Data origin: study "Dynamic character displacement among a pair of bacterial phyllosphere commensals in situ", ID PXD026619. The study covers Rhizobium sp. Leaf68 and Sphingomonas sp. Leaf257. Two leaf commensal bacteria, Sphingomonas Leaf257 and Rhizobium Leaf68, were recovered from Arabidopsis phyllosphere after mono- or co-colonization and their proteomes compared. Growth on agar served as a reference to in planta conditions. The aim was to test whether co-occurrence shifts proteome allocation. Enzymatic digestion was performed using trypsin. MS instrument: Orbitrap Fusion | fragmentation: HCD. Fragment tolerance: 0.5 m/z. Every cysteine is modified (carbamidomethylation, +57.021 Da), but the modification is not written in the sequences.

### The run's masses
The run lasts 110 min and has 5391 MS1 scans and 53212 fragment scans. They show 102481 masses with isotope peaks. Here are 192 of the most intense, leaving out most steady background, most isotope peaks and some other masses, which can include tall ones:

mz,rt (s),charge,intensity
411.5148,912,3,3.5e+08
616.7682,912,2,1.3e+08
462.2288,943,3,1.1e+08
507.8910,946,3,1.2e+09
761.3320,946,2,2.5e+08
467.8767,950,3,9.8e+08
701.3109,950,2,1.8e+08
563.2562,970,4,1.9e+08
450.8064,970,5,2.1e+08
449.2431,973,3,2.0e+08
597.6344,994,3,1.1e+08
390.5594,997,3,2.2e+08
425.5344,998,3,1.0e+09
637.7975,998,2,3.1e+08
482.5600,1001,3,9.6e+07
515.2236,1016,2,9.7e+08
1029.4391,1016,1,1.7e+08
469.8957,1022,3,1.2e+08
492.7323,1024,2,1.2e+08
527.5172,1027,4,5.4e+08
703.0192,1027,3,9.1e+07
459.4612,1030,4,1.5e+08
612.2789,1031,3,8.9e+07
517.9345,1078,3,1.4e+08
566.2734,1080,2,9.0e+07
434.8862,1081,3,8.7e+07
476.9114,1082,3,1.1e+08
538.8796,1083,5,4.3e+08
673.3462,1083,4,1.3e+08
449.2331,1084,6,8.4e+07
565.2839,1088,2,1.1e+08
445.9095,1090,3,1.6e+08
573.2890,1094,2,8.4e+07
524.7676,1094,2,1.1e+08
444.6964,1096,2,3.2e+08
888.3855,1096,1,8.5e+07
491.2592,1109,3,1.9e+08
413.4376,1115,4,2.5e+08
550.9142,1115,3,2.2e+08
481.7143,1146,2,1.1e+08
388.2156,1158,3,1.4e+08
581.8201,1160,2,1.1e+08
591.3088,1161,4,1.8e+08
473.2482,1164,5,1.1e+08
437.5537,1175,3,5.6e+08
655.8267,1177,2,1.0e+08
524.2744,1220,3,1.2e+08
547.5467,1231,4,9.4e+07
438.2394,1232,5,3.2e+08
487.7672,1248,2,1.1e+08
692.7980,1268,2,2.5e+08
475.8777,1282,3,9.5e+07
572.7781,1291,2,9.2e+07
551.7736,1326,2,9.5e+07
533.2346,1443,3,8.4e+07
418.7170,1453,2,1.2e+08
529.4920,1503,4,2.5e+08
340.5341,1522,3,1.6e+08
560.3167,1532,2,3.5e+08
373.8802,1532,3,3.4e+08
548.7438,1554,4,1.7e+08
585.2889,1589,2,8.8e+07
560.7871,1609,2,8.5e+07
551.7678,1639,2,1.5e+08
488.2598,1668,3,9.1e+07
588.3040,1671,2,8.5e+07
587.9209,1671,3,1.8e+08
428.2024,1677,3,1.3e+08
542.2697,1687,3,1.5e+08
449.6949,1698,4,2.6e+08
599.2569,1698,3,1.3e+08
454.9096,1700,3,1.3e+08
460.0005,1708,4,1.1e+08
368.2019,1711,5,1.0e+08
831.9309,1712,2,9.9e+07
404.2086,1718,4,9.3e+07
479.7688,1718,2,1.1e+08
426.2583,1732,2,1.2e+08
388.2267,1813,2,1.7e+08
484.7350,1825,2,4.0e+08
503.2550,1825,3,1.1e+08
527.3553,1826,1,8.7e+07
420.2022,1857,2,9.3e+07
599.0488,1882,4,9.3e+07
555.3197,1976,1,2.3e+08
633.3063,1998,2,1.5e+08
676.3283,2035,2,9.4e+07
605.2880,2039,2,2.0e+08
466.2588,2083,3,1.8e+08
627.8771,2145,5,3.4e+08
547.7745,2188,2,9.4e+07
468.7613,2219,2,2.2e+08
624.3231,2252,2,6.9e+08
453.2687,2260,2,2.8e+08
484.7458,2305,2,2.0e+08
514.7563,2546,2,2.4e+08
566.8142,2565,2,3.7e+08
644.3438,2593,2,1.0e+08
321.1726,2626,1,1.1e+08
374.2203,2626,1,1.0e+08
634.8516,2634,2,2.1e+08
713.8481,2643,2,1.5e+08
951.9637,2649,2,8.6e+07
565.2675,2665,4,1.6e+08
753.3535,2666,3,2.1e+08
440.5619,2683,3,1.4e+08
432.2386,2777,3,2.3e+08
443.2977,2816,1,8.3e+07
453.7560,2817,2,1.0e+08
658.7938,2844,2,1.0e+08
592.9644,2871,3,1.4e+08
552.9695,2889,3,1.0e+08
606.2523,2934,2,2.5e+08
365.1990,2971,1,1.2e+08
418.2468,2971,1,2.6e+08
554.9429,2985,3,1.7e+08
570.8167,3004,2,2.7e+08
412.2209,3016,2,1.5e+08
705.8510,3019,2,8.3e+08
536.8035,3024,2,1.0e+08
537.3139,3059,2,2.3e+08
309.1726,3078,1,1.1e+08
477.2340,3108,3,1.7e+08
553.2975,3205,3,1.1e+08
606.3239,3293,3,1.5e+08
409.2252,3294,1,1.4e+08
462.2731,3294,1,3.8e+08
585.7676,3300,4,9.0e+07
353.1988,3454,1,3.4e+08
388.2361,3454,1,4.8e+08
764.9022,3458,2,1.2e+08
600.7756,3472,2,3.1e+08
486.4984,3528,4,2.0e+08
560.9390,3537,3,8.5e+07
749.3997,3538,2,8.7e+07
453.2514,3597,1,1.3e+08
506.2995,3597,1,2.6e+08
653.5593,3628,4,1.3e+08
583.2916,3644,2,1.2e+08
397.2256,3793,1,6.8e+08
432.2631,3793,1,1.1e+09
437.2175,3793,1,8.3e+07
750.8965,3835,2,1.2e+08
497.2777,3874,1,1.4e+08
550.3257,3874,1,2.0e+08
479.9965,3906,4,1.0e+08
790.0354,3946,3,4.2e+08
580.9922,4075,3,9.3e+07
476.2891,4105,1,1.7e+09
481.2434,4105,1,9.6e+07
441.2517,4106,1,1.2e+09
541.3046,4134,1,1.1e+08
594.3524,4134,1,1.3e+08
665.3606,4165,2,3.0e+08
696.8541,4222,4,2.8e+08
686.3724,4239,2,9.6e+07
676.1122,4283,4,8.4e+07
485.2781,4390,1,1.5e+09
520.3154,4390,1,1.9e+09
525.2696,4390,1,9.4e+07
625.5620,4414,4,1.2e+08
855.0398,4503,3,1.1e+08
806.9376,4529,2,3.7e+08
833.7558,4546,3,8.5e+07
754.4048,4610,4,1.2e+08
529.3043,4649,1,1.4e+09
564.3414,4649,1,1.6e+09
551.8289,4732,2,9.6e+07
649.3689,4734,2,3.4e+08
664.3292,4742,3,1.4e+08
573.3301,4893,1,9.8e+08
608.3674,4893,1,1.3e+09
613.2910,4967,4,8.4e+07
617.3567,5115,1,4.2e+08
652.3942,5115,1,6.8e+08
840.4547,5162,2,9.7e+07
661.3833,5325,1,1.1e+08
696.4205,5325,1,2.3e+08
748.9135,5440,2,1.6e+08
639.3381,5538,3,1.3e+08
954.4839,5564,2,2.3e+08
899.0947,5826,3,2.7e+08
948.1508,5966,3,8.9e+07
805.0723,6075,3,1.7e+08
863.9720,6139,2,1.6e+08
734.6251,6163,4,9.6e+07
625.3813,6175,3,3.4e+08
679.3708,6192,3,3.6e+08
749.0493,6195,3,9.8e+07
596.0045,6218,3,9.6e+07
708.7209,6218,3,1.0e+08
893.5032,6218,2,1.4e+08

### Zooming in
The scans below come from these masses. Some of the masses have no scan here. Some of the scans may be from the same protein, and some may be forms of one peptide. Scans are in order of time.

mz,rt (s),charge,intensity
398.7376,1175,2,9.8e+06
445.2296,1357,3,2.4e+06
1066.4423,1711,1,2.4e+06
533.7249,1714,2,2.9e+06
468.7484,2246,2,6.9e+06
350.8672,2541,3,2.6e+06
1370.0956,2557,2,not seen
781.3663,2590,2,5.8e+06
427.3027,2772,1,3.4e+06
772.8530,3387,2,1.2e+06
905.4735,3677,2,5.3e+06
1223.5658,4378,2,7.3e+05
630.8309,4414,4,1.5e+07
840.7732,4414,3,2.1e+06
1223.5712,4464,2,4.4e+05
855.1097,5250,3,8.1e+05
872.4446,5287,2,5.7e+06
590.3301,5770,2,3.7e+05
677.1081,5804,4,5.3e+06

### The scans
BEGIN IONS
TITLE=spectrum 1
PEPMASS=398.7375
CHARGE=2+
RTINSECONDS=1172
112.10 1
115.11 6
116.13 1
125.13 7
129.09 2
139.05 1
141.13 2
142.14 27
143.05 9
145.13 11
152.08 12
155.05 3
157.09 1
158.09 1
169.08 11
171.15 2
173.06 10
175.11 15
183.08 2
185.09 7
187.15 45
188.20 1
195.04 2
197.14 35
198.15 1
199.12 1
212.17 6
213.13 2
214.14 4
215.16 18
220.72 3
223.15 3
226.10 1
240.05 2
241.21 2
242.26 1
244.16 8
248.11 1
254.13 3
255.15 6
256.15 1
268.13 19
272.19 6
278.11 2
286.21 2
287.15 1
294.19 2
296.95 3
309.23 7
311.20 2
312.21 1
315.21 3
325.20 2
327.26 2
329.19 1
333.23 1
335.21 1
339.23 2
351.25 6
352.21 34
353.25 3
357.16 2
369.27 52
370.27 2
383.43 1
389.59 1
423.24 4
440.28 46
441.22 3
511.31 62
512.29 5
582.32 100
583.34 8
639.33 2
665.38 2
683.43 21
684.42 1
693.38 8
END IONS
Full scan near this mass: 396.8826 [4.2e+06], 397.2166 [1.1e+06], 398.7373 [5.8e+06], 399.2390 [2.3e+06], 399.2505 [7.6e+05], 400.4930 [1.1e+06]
Best match: LTAAAPPR [99%]
Protein: DNA-directed RNA polymerase subunit omega (rpoZ, A0ABU5LRM8, Sphingomonas sanguinis)
Fragment annotation:
y1: 175.11
a2: 187.15
b2-H2O: 197.14
b2: 215.16
y4^2+: 220.72
y2-H2O: 254.13
y2-NH3: 255.15
b3-H2O: 268.13
y2: 272.19
b3: 286.21
b4-H2O: 339.23
y3-H2O: 351.25
y3-NH3: 352.21
y3-NH3 isotope: 353.25
y3: 369.27
y3 isotope: 370.27
y4-NH3: 423.24
y4: 440.28
y4 isotope: 441.22
y5: 511.31
y5 isotope: 512.29
y6: 582.32
y6 isotope: 583.34
y7: 683.43
y7 isotope: 684.42

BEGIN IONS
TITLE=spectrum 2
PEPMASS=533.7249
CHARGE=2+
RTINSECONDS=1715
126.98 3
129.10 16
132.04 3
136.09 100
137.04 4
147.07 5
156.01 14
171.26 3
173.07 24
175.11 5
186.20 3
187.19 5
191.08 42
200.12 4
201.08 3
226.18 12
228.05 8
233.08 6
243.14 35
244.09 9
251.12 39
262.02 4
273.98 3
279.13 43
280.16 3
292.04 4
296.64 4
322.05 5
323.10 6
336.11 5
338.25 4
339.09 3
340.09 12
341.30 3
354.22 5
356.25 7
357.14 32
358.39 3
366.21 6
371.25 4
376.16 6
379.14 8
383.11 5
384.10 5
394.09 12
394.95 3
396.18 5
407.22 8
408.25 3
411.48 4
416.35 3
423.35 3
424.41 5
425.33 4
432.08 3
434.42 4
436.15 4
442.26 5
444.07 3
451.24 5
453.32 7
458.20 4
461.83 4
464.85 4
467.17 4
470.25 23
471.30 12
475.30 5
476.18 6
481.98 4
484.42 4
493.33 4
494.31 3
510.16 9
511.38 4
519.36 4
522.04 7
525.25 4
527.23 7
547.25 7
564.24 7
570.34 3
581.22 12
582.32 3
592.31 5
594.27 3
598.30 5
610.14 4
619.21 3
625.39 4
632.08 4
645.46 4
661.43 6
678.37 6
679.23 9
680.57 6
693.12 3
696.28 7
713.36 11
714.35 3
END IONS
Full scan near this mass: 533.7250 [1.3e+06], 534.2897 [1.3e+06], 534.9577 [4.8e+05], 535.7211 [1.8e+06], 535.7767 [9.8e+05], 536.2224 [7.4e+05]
Best match: NQNLGADYDG [95%]
Protein: DNA-directed RNA polymerase subunit omega (rpoZ, A0ABU5LRM8, Sphingomonas sanguinis)
Fragment annotation:
imm(Y): 136.09
y2-H2O: 173.07
y2: 191.08
b2-NH3: 226.18
b2: 243.14
b3-NH3: 340.09
y3: 354.22
b3: 357.14
a4: 442.26
b4: 470.25
b5-NH3: 510.16
b5: 527.23
b6-NH3: 581.22
b6-NH3 isotope: 582.32
b6: 598.30
b7-NH3: 696.28
b7: 713.36
b7 isotope: 714.35

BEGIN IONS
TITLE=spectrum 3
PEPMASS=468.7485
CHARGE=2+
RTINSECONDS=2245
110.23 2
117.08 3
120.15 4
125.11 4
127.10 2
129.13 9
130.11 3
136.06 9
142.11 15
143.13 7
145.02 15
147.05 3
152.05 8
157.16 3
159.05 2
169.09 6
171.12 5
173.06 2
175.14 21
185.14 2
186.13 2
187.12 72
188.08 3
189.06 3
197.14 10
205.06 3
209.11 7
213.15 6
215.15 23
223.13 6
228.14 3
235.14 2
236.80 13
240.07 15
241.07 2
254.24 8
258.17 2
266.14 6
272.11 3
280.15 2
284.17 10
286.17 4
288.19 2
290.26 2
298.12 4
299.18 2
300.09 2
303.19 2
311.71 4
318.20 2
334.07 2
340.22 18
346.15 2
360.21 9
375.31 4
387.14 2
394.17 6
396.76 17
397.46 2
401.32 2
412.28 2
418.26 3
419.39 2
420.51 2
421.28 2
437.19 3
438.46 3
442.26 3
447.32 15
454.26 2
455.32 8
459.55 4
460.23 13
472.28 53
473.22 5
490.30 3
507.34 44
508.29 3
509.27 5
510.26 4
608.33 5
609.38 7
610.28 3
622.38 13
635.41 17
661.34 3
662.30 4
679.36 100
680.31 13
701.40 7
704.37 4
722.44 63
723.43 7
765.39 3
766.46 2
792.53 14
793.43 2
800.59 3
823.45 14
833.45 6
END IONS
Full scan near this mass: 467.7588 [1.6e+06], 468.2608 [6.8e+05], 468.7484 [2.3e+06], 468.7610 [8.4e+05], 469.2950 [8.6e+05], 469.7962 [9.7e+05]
Best match: not identified

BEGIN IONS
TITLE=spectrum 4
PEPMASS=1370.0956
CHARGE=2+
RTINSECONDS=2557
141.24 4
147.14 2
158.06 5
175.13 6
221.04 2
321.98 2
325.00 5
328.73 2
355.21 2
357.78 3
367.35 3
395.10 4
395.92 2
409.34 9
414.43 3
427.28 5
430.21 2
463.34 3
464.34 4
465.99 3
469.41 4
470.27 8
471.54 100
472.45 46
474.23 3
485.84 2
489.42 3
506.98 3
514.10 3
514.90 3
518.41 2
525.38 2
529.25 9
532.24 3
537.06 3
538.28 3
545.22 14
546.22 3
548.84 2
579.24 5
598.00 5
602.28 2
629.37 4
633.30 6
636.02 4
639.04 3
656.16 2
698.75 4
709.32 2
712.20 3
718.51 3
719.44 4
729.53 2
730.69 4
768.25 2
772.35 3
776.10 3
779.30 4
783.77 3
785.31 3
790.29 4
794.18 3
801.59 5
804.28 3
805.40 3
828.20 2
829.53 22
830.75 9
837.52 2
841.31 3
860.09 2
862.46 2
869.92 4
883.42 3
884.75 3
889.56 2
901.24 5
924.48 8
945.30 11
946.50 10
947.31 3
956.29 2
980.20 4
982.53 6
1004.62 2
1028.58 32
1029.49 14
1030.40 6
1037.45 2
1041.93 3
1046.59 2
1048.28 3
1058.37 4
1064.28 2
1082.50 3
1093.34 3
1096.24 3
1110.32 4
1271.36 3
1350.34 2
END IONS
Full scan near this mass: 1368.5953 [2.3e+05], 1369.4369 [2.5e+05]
Best match: no reliable match

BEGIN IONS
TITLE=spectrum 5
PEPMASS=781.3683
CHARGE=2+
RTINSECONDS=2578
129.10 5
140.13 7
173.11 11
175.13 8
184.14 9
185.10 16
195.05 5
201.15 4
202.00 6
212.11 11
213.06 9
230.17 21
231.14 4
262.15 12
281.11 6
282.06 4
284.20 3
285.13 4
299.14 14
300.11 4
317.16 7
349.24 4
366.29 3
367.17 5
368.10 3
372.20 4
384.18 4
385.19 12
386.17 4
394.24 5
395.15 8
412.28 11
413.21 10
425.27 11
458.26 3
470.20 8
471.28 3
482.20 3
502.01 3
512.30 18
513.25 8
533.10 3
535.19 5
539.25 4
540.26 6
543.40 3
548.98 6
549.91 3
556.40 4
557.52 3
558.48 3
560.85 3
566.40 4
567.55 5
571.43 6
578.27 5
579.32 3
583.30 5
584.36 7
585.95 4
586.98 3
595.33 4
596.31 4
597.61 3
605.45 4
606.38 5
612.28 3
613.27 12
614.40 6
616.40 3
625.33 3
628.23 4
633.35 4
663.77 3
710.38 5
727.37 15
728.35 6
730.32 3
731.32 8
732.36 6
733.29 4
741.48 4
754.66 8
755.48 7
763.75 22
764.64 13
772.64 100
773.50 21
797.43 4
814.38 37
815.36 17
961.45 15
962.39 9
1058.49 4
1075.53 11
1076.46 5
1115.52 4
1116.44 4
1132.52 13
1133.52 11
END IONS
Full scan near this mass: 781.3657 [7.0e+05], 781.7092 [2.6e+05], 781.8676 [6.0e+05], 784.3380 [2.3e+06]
Best match: QTSLGNFSNTSYSR [99%]
Protein: TorF family putative porin (N4G62_08695, A0ABU5LQ96, Sphingomonas sanguinis)
Fragment annotation:
y1: 175.13
b2-H2O: 212.11
b2: 230.17
y2: 262.15
b3-H2O: 299.14
b3: 317.16
b4-H2O: 412.28
y3: 425.27
b5-NH3: 470.20
b5-NH3 isotope: 471.28
y4: 512.30
y4 isotope: 513.25
b6-H2O: 583.30
b6-NH3: 584.36
y5-H2O: 595.33
y5-NH3: 596.31
y5: 613.27
y5 isotope: 614.40
y6-NH3: 710.38
y6: 727.37
y6 isotope: 728.35
b7-H2O: 730.32
b7-NH3: 731.32
p-H2O^2+: 772.64
y7: 814.38
y7 isotope: 815.36
y8: 961.45
y8 isotope: 962.39
y9-NH3: 1058.49
y9: 1075.53
y9 isotope: 1076.46
y10-NH3: 1115.52
y10: 1132.52
y10 isotope: 1133.52

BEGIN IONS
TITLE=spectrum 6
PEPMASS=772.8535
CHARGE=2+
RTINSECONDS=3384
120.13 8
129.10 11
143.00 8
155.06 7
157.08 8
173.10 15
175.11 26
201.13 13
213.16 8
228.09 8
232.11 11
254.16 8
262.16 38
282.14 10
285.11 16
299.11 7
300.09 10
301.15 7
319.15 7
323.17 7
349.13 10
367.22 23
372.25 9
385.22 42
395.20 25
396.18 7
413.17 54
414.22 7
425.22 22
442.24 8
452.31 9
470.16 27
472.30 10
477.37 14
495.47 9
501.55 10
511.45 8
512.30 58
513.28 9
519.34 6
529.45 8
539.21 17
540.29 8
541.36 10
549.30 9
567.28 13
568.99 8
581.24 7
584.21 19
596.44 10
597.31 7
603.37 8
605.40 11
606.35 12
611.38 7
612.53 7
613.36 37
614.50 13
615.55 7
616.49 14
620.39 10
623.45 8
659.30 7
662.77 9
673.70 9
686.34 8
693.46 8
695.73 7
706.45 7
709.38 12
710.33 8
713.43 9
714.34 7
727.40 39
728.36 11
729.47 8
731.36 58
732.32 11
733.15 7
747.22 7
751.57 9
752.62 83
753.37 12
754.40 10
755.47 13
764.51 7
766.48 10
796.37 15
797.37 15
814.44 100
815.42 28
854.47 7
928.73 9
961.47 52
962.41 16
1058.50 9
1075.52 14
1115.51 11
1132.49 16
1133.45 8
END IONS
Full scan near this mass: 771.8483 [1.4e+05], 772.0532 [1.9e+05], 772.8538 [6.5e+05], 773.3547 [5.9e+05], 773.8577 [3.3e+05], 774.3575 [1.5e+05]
Relative to scan 5, this peptide measures about 17.03 Da lighter. Recurring here: scan 5's y3, y4, y5, y6, y7, y8, y9 and y10. Moved by the same mass: scan 5's b2 to 213.16, b3 to 300.09.
Best match: [-17.0265]-QTSLGNFSNTSYSR [99%]
Protein: TorF family putative porin (N4G62_08695, A0ABU5LQ96, Sphingomonas sanguinis)
Fragment annotation:
imm(F): 120.13
y1-H2O: 157.08
y1: 175.11
b2: 213.16
y2: 262.16
b3-H2O: 282.14
b3: 300.09
a4: 385.22
b4-H2O: 395.20
b4: 413.17
b4 isotope: 414.22
y3: 425.22
a5: 442.24
b5-H2O: 452.31
b5: 470.16
y4: 512.30
y4 isotope: 513.28
b6-NH3: 567.28
b6: 584.21
y5: 613.36
y5 isotope: 614.50
y11^2+: 623.45
y6-H2O: 709.38
b7-H2O: 713.43
y6: 727.40
y6 isotope: 728.36
b7: 731.36
b7 isotope: 732.32
y7-H2O: 796.37
y7-NH3: 797.37
y7: 814.44
y7 isotope: 815.42
y8: 961.47
y8 isotope: 962.41
y9-NH3: 1058.50
y9: 1075.52
y10-NH3: 1115.51
y10: 1132.49
y10 isotope: 1133.45

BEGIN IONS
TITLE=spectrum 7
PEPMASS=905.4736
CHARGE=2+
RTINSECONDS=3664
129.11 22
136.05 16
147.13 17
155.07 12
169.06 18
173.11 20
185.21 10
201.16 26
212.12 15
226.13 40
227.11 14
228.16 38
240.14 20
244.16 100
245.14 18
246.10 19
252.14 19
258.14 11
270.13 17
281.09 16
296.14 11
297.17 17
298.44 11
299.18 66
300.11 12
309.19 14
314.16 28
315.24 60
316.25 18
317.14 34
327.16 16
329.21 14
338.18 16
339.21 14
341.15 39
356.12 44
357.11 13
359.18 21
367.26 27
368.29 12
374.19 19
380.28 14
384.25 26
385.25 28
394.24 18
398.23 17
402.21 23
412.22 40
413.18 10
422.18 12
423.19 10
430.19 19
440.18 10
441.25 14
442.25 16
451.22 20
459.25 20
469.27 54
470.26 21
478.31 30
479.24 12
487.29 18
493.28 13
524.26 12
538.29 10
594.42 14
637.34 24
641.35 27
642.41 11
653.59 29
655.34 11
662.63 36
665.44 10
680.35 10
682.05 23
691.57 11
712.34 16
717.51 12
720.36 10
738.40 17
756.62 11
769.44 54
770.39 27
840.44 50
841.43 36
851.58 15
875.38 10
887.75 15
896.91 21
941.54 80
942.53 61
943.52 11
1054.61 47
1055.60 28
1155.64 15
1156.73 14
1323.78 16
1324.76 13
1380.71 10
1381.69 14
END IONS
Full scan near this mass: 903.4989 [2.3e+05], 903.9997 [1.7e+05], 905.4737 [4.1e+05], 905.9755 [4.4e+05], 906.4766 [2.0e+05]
Best match: LSGTAGPATLTAGAYYAPK [99%]
Protein: TorF family putative porin (N4G62_08695, A0ABU5LQ96, Sphingomonas sanguinis)
Fragment annotation:
y1-H2O: 129.11
imm(Y): 136.05
y1: 147.13
a2: 173.11
b2: 201.16
y2-H2O: 226.13
b3-H2O: 240.14
y2: 244.16
b3: 258.14
y3: 315.24
b4-H2O: 341.15
b4: 359.18
a5: 402.21
b5-H2O: 412.22
b5-H2O isotope: 413.18
b5: 430.19
a6: 459.25
b6-H2O: 469.27
b6-H2O isotope: 470.26
y4: 478.31
y4 isotope: 479.24
b6: 487.29
b8-H2O: 637.34
y5: 641.35
y5 isotope: 642.41
b8: 655.34
y13^2+: 662.63
y6: 712.34
b9-H2O: 738.40
y7: 769.44
y7 isotope: 770.39
y8: 840.44
b10-H2O: 851.58
y9: 941.54
y9 isotope: 942.53
y10: 1054.61
y10 isotope: 1055.60
y11: 1155.64
y13: 1323.78
y13 isotope: 1324.76
y14: 1380.71

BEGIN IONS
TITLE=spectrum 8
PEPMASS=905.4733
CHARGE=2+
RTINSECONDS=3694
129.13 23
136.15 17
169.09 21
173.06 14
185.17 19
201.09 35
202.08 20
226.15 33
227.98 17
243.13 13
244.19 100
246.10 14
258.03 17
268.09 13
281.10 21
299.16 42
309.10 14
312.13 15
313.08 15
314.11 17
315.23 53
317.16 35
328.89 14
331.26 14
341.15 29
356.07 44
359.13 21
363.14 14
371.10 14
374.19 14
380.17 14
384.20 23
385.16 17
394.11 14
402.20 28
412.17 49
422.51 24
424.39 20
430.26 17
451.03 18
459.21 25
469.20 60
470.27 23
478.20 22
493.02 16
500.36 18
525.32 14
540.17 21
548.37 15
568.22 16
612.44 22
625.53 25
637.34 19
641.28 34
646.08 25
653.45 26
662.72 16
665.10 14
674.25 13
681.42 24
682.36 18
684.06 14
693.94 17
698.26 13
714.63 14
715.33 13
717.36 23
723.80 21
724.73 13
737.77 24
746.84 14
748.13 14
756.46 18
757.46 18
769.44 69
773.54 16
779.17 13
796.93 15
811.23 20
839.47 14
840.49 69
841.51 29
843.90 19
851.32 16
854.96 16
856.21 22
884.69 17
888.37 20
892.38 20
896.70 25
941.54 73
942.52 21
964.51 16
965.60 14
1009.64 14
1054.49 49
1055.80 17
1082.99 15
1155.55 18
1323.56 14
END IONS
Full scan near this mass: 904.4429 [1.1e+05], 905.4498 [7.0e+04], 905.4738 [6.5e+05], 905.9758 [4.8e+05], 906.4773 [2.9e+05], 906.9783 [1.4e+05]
Same precursor as scan 7 and at about the same time. Recurring here: that scan's y3, y4, y5, y7, y8, y9, y10 and y11.
Best match: LSGTAGPATLTAGAYYAPK [99%]
Protein: TorF family putative porin (N4G62_08695, A0ABU5LQ96, Sphingomonas sanguinis)
Fragment annotation:
y1-H2O: 129.13
imm(Y): 136.15
a2: 173.06
b2: 201.09
y2-H2O: 226.15
y2: 244.19
b3: 258.03
y3: 315.23
a4: 331.26
b4-H2O: 341.15
b4: 359.13
a5: 402.20
b5-H2O: 412.17
b5: 430.26
a6: 459.21
b6-H2O: 469.20
b6-H2O isotope: 470.27
y4: 478.20
b8-H2O: 637.34
y5: 641.28
b9: 756.46
y7: 769.44
y8: 840.49
y8 isotope: 841.51
p-H2O^2+: 896.70
y9: 941.54
y9 isotope: 942.52
y10: 1054.49
y11: 1155.55

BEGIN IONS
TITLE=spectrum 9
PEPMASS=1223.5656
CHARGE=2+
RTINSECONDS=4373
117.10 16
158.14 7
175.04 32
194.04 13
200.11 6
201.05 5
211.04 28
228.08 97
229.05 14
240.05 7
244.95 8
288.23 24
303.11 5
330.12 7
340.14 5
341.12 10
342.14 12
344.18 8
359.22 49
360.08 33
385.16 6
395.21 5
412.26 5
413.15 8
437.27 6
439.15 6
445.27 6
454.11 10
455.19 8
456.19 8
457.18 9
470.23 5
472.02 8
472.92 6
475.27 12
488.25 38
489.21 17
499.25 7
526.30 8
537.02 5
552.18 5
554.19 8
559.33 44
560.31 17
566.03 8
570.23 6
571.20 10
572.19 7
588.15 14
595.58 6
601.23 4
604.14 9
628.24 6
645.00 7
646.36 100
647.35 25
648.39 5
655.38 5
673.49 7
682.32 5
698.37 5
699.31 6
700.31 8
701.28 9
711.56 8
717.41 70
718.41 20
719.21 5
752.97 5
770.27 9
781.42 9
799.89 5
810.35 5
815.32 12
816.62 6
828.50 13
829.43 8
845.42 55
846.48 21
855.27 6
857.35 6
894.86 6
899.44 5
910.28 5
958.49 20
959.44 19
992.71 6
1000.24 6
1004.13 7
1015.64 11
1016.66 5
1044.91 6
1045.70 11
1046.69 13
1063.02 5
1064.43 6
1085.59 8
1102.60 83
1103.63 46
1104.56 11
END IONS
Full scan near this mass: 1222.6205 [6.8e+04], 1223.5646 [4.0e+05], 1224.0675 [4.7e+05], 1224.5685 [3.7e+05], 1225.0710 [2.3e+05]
Best match: VQIDDEDEADDVGSLQASAEALR [99%]
Protein: DNA-directed RNA polymerase subunit omega (rpoZ, A0ABU5LRM8, Sphingomonas sanguinis)
Fragment annotation:
y1-NH3: 158.14
y1: 175.04
a2: 200.11
b2-NH3: 211.04
b2: 228.08
y2: 288.23
b3: 341.12
y3: 359.22
b4-NH3: 439.15
b4: 456.19
y4-H2O: 470.23
y4: 488.25
b5-NH3: 554.19
y5: 559.33
y5 isotope: 560.31
b5: 571.20
y6-H2O: 628.24
y6: 646.36
y6 isotope: 647.35
b6-H2O: 682.32
y7-H2O: 699.31
b6: 700.31
y7: 717.41
y7 isotope: 718.41
b7: 815.32
y8-NH3: 828.50
y8-NH3 isotope: 829.43
y8: 845.42
y8 isotope: 846.48
y9: 958.49
y11-NH3: 1085.59
y11: 1102.60
y11 isotope: 1103.63

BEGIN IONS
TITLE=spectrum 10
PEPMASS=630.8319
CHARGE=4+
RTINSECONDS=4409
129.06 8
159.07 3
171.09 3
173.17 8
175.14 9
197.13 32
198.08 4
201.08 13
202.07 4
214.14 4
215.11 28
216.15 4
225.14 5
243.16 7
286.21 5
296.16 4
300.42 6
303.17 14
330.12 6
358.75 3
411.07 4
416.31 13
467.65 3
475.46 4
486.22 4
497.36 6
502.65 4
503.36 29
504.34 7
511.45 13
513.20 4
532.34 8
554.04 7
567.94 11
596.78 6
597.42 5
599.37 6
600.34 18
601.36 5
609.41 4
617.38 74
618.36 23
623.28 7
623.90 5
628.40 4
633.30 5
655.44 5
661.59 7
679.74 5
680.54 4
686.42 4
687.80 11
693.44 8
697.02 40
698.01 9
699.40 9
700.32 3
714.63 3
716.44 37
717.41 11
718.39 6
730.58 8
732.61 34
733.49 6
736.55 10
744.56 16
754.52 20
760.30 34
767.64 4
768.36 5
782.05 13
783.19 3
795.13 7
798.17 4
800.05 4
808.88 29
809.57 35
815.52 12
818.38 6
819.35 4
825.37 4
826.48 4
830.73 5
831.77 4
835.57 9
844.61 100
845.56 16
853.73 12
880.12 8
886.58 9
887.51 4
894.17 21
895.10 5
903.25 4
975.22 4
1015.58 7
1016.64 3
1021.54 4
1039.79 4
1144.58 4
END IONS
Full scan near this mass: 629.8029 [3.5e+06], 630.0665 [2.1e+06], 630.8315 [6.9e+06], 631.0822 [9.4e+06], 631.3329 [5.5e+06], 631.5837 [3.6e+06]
Best match: EIAEETVRPTHLEEAVVNSLQR [99%]
Protein: DNA-directed RNA polymerase subunit omega (rpoZ, A0ABU5LRM8, Sphingomonas sanguinis)
Fragment annotation:
y1: 175.14
a2: 215.11
b2-H2O: 225.14
b2: 243.16
b3-H2O: 296.16
y2: 303.17
y3: 416.31
y4: 503.36
y4 isotope: 504.34
y5-H2O: 599.37
y5-NH3: 600.34
y5-NH3 isotope: 601.36
y5: 617.38
y5 isotope: 618.36
y18^3+: 693.44
y6-NH3: 699.40
y6-NH3 isotope: 700.32
y6: 716.44
y6 isotope: 717.41
y19^3+: 736.55
b13-H2O^2+: 744.56
y20^3+: 760.30
b14-H2O^2+: 808.88
y7: 815.52
b15-H2O^2+: 844.61
b15^2+: 853.73
y8: 886.58
y8 isotope: 887.51
b16-H2O^2+: 894.17
y17^2+: 975.22
y9: 1015.58
y9 isotope: 1016.64
y10: 1144.58

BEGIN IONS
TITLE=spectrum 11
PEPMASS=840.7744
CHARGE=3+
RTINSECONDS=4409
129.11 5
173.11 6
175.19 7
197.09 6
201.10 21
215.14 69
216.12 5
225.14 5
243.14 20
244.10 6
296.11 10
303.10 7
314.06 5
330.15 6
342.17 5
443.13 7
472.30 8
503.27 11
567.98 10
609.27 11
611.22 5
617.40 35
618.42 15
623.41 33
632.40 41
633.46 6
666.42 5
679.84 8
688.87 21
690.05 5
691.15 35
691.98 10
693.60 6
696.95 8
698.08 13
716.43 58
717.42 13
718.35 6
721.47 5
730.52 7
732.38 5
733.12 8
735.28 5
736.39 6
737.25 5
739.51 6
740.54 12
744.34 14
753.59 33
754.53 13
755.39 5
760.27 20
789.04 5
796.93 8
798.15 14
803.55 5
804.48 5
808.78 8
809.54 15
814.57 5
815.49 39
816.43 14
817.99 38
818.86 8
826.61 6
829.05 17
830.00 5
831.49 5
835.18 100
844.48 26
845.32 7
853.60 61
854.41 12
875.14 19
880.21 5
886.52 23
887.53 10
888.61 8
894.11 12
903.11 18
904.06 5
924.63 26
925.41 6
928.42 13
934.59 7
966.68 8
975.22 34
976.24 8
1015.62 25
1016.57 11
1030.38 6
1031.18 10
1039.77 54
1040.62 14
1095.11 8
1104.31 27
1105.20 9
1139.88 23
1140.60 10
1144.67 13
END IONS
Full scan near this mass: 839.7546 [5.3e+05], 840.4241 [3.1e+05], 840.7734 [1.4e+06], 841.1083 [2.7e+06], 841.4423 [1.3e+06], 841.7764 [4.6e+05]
The same neutral mass as scan 10, in a different charge state and at about the same time. Shared peaks include that scan's y5, y6, y7, y8, y9, y10, y17^2+ and y20^3+.
Best match: EIAEETVRPTHLEEAVVNSLQR [99%]
Protein: DNA-directed RNA polymerase subunit omega (rpoZ, A0ABU5LRM8, Sphingomonas sanguinis)
Fragment annotation:
y1: 175.19
a2: 215.14
b2-H2O: 225.14
b2: 243.14
b3-H2O: 296.11
y2: 303.10
y4: 503.27
y5: 617.40
y5 isotope: 618.42
b11-H2O^2+: 623.41
b11^2+: 632.40
b12-H2O^2+: 679.84
b12^2+ or y12-H2O^2+: 688.87
y12^2+: 698.08
y6: 716.43
y6 isotope: 717.42
b13^2+: 753.59
y20^3+: 760.27
y14^2+: 796.93
y7: 815.49
y7 isotope: 816.43
b14^2+: 817.99
p-H2O^3+: 835.18
b15-H2O^2+: 844.48
b15^2+: 853.60
y15^2+: 875.14
y8: 886.52
y8 isotope: 887.53
b16-H2O^2+: 894.11
b16^2+: 903.11
y16^2+: 924.63
b8: 928.42
y17^2+: 975.22
y9: 1015.62
y9 isotope: 1016.57
y18^2+: 1039.77
y19^2+: 1104.31
y20^2+: 1139.88
y10: 1144.67

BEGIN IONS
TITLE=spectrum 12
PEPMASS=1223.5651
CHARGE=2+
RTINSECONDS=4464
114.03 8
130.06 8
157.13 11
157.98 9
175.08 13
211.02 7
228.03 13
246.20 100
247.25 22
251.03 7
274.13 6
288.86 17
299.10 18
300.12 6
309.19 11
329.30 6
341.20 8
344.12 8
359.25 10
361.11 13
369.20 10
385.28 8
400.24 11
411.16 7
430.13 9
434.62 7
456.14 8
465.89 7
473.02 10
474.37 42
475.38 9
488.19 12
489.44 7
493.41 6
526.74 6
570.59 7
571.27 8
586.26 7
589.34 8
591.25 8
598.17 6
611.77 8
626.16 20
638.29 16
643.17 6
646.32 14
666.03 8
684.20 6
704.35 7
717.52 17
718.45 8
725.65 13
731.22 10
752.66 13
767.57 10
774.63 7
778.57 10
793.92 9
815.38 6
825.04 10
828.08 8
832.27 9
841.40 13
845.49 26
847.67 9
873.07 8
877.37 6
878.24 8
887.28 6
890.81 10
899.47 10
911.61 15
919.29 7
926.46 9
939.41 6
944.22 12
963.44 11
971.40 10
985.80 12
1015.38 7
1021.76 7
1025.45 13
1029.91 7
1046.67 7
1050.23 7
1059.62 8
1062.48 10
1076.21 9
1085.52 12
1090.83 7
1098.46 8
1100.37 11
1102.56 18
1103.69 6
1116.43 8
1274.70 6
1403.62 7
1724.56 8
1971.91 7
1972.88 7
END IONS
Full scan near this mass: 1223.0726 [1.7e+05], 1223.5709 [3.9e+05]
The same precursor as scan 9, but 2 min later. Recurring here: that scan's b7, y1, y3, y4, y6, y7, y8 and y11.
Best match: VQIDDEDEADDVGSLQASAEALR [99%]
Protein: DNA-directed RNA polymerase subunit omega (rpoZ, A0ABU5LRM8, Sphingomonas sanguinis)
Fragment annotation:
y1-H2O: 157.13
y1: 175.08
b2-NH3: 211.02
b2: 228.03
y3: 359.25
b4: 456.14
y4: 488.19
b5: 571.27
y6: 646.32
y7: 717.52
y7 isotope: 718.45
b7: 815.38
y8: 845.49
b8-H2O: 926.46
b8: 944.22
b9: 1015.38
y11-NH3: 1085.52
y11: 1102.56
y11 isotope: 1103.69

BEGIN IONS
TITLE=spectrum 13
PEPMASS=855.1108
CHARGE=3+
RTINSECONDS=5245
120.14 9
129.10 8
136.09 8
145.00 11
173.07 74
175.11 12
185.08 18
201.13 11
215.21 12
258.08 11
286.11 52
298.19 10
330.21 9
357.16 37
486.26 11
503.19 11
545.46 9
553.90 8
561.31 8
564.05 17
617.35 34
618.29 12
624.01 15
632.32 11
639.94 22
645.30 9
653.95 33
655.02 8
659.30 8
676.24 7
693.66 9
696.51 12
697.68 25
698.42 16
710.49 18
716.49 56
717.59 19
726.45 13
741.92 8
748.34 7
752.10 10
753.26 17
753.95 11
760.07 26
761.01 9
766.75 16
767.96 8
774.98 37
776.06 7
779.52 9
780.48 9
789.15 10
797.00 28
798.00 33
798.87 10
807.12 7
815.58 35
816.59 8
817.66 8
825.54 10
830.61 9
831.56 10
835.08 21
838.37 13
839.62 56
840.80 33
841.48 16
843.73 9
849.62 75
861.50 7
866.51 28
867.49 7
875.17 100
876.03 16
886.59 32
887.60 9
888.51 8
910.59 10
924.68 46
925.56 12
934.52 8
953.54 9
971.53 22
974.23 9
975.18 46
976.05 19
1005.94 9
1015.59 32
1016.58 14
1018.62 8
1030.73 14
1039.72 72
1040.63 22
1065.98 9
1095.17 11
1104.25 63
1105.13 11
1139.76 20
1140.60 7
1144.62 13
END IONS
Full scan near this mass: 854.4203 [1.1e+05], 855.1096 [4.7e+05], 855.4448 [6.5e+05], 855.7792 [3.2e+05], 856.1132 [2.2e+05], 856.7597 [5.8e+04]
Against scan 11, the neutral mass is about 43.01 Da heavier. Recurring here: that scan's y8, y9, y10, y14^2+, y17^2+, y18^2+, y19^2+ and y20^2+. Moved by the same mass, divided by the ion's charge: that scan's b2 to 286.11, b8 to 971.53, b11^2+ to 653.95, b13^2+ to 774.98, b14^2+ to 839.62.
Best match: [+43.0058]-EIAEETVRPTHLEEAVVNSLQR [90%]
Protein: DNA-directed RNA polymerase subunit omega (rpoZ, A0ABU5LRM8, Sphingomonas sanguinis)
Fragment annotation:
b1: 173.07
y1: 175.11
b2: 286.11
b3: 357.16
y4: 503.19
y5: 617.35
y5 isotope: 618.29
b11^2+: 653.95
b12^2+: 710.49
y6: 716.49
y6 isotope: 717.59
y13^2+: 748.34
b13^2+: 774.98
y14^2+: 797.00
y21^3+: 798.00
y7: 815.58
y7 isotope: 816.59
b14^2+: 839.62
y15^2+ or b15^2+: 875.17
y8: 886.59
y8 isotope: 887.60
y16^2+ or b16^2+: 924.68
b8-H2O: 953.54
b8: 971.53
b17^2+: 974.23
y17^2+: 975.18
y9: 1015.59
y9 isotope: 1016.58
y18^2+: 1039.72
y19^2+: 1104.25
y20^2+: 1139.76
y10: 1144.62

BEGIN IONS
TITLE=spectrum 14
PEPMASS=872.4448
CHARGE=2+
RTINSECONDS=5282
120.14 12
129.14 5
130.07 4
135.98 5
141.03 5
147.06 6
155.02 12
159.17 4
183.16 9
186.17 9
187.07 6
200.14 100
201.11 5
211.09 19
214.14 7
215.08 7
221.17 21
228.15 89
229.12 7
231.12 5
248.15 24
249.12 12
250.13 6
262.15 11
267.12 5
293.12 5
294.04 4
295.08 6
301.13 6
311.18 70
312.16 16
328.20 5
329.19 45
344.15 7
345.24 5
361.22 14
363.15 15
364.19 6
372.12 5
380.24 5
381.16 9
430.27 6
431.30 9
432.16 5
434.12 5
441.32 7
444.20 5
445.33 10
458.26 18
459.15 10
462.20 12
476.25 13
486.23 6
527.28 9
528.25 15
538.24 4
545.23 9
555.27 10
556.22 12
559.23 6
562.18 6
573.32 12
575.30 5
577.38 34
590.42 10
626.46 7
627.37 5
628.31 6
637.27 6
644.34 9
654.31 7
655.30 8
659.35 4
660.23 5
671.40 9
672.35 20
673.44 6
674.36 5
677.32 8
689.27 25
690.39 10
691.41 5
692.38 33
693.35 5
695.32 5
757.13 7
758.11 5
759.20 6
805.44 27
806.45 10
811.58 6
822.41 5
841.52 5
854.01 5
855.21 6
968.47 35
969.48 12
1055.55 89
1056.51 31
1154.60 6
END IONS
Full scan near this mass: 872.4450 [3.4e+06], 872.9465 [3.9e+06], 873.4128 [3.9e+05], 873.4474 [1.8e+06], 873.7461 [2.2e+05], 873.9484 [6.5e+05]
Best match: NLTFNVSYIDTDITK [98%]
Protein: TorF family putative porin (N4G62_08695, A0ABU5LQ96, Sphingomonas sanguinis)
Fragment annotation:
imm(F): 120.14
y1-H2O: 129.14
imm(Y): 135.98
y1: 147.06
a2: 200.14
b2-NH3: 211.09
b2: 228.15
y2-NH3: 231.12
y2: 248.15
a3: 301.13
b3-H2O: 311.18
b3: 329.19
y3-NH3: 344.15
y3: 361.22
b4-H2O or y4-H2O: 458.26
y4 or b4: 476.25
y9^2+: 528.25
y5-H2O: 559.23
b5-NH3: 573.32
y5: 577.38
b5: 590.42
b6-H2O: 671.40
b6-NH3: 672.35
b6-NH3 isotope: 673.44
b6: 689.27
b6 isotope: 690.39
y6: 692.38
y6 isotope: 693.35
y7: 805.44
y7 isotope: 806.45
y8: 968.47
y8 isotope: 969.48
y9: 1055.55
y9 isotope: 1056.51
y10: 1154.60

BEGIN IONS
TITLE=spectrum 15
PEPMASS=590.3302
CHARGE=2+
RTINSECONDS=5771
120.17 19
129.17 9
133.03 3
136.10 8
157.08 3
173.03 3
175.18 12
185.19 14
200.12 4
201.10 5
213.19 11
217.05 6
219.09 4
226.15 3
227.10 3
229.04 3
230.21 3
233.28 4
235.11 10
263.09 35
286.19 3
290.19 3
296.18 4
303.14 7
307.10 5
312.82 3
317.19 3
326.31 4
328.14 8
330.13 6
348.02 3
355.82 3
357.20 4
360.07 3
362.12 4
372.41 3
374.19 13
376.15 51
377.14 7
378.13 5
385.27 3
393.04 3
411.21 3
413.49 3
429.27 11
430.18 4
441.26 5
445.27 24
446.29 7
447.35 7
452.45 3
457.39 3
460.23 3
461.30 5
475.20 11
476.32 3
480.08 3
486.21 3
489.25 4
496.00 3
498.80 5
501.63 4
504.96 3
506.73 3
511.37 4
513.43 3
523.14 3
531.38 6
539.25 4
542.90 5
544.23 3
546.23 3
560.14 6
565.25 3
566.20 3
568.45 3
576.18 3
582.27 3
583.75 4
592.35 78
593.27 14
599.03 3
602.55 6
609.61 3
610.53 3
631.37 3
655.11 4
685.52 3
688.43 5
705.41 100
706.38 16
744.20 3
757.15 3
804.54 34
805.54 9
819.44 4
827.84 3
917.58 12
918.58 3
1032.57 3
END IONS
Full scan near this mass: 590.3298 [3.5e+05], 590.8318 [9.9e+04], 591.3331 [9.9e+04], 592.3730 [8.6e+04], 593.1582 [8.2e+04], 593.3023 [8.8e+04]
Best match: FDLVLFAAQR [99%]
Protein: DNA-directed RNA polymerase subunit omega (rpoZ, A0ABU5LRM8, Sphingomonas sanguinis)
Fragment annotation:
y1-H2O: 157.08
y1: 175.18
a2: 235.11
b2: 263.09
y2-NH3: 286.19
y2: 303.14
y3-NH3: 357.20
y3: 374.19
b3: 376.15
b3 isotope: 377.14
y4: 445.27
y4 isotope: 446.29
a4: 447.35
b4: 475.20
b4 isotope: 476.32
y5: 592.35
y5 isotope: 593.27
y6-NH3: 688.43
y6: 705.41
y6 isotope: 706.38
y7: 804.54
y7 isotope: 805.54
y8: 917.58
y8 isotope: 918.58
y9: 1032.57

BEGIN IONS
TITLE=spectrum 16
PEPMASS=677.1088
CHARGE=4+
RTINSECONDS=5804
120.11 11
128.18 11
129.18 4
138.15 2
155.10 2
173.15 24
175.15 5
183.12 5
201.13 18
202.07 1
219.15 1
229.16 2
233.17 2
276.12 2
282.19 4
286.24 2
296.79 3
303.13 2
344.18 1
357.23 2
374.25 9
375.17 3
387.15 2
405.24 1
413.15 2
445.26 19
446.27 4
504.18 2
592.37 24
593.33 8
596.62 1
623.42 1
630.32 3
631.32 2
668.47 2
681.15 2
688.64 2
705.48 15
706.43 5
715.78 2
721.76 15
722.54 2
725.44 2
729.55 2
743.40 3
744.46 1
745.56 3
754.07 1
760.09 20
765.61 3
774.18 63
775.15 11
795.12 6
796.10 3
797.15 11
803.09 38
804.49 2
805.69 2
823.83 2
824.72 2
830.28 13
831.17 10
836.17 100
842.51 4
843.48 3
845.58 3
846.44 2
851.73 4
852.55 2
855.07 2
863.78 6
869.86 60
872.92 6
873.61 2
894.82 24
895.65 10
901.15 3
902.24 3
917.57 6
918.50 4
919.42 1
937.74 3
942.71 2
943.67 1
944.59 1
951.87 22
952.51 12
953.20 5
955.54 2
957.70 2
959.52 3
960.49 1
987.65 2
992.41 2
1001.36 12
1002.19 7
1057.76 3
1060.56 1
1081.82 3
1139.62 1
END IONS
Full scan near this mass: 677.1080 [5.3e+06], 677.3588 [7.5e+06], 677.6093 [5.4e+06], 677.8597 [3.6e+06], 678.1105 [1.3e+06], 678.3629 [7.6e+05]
Relative to scan 15, this peptide measures about 1525.76 Da heavier. Shared peaks include scan 15's y1, y2, y3, y4, y5, y6 and y8.
Best match: VTVEDCVDKIPNRFDLVLFAAQR [99%]
Protein: DNA-directed RNA polymerase subunit omega (rpoZ, A0ABU5LRM8, Sphingomonas sanguinis)
Fragment annotation:
imm(F): 120.11
a2: 173.15
y1: 175.15
b2-H2O: 183.12
b2: 201.13
b3-H2O: 282.19
y5^2+: 296.79
y2: 303.13
y3: 374.25
y4: 445.26
y4 isotope: 446.27
y5: 592.37
y5 isotope: 593.33
y6: 705.48
y6 isotope: 706.43
y18^3+: 721.76
y19^3+: 760.09
y13^2+: 774.18
y20^3+: 803.09
y21^3+: 836.17
y22^3+: 869.86
y15^2+ or b15^2+: 894.82
y8: 917.57
y16^2+: 952.51
b17^2+ or y17^2+: 1001.36
b18^2+: 1057.76
y18^2+: 1081.82

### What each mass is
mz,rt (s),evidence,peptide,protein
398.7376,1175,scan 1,LTAAAPPR,rpoZ
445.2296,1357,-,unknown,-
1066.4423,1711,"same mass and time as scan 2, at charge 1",NQNLGADYDG,rpoZ
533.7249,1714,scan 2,NQNLGADYDG,rpoZ
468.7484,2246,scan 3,unknown,-
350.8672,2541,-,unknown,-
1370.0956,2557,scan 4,unknown,-
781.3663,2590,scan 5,QTSLGNFSNTSYSR,TorF family putative porin (A0ABU5LQ96)
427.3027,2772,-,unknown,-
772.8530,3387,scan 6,[-17.0265]-QTSLGNFSNTSYSR,TorF family putative porin (A0ABU5LQ96)
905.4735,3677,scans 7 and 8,LSGTAGPATLTAGAYYAPK,TorF family putative porin (A0ABU5LQ96)
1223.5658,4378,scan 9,VQIDDEDEADDVGSLQASAEALR,rpoZ
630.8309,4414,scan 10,EIAEETVRPTHLEEAVVNSLQR,rpoZ
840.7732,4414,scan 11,EIAEETVRPTHLEEAVVNSLQR,rpoZ
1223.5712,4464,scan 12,VQIDDEDEADDVGSLQASAEALR,rpoZ
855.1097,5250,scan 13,[+43.0058]-EIAEETVRPTHLEEAVVNSLQR,rpoZ
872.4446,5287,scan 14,NLTFNVSYIDTDITK,TorF family putative porin (A0ABU5LQ96)
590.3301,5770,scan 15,FDLVLFAAQR,rpoZ
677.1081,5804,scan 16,VTVEDCVDKIPNRFDLVLFAAQR,rpoZ

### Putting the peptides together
- Scans 1, 2, 9, 10, 11, 12, 13, 15 and 16: 6 peptides of DNA-directed RNA polymerase subunit omega (rpoZ, A0ABU5LRM8, Sphingomonas sanguinis). These scans cover residues 4-26 and 52-114 of its 114 residues.
- Scans 5, 6, 7, 8 and 14: 3 peptides of TorF family putative porin (N4G62_08695, A0ABU5LQ96, Sphingomonas sanguinis). These scans cover residues 134-166 and 230-244 of its 278 residues.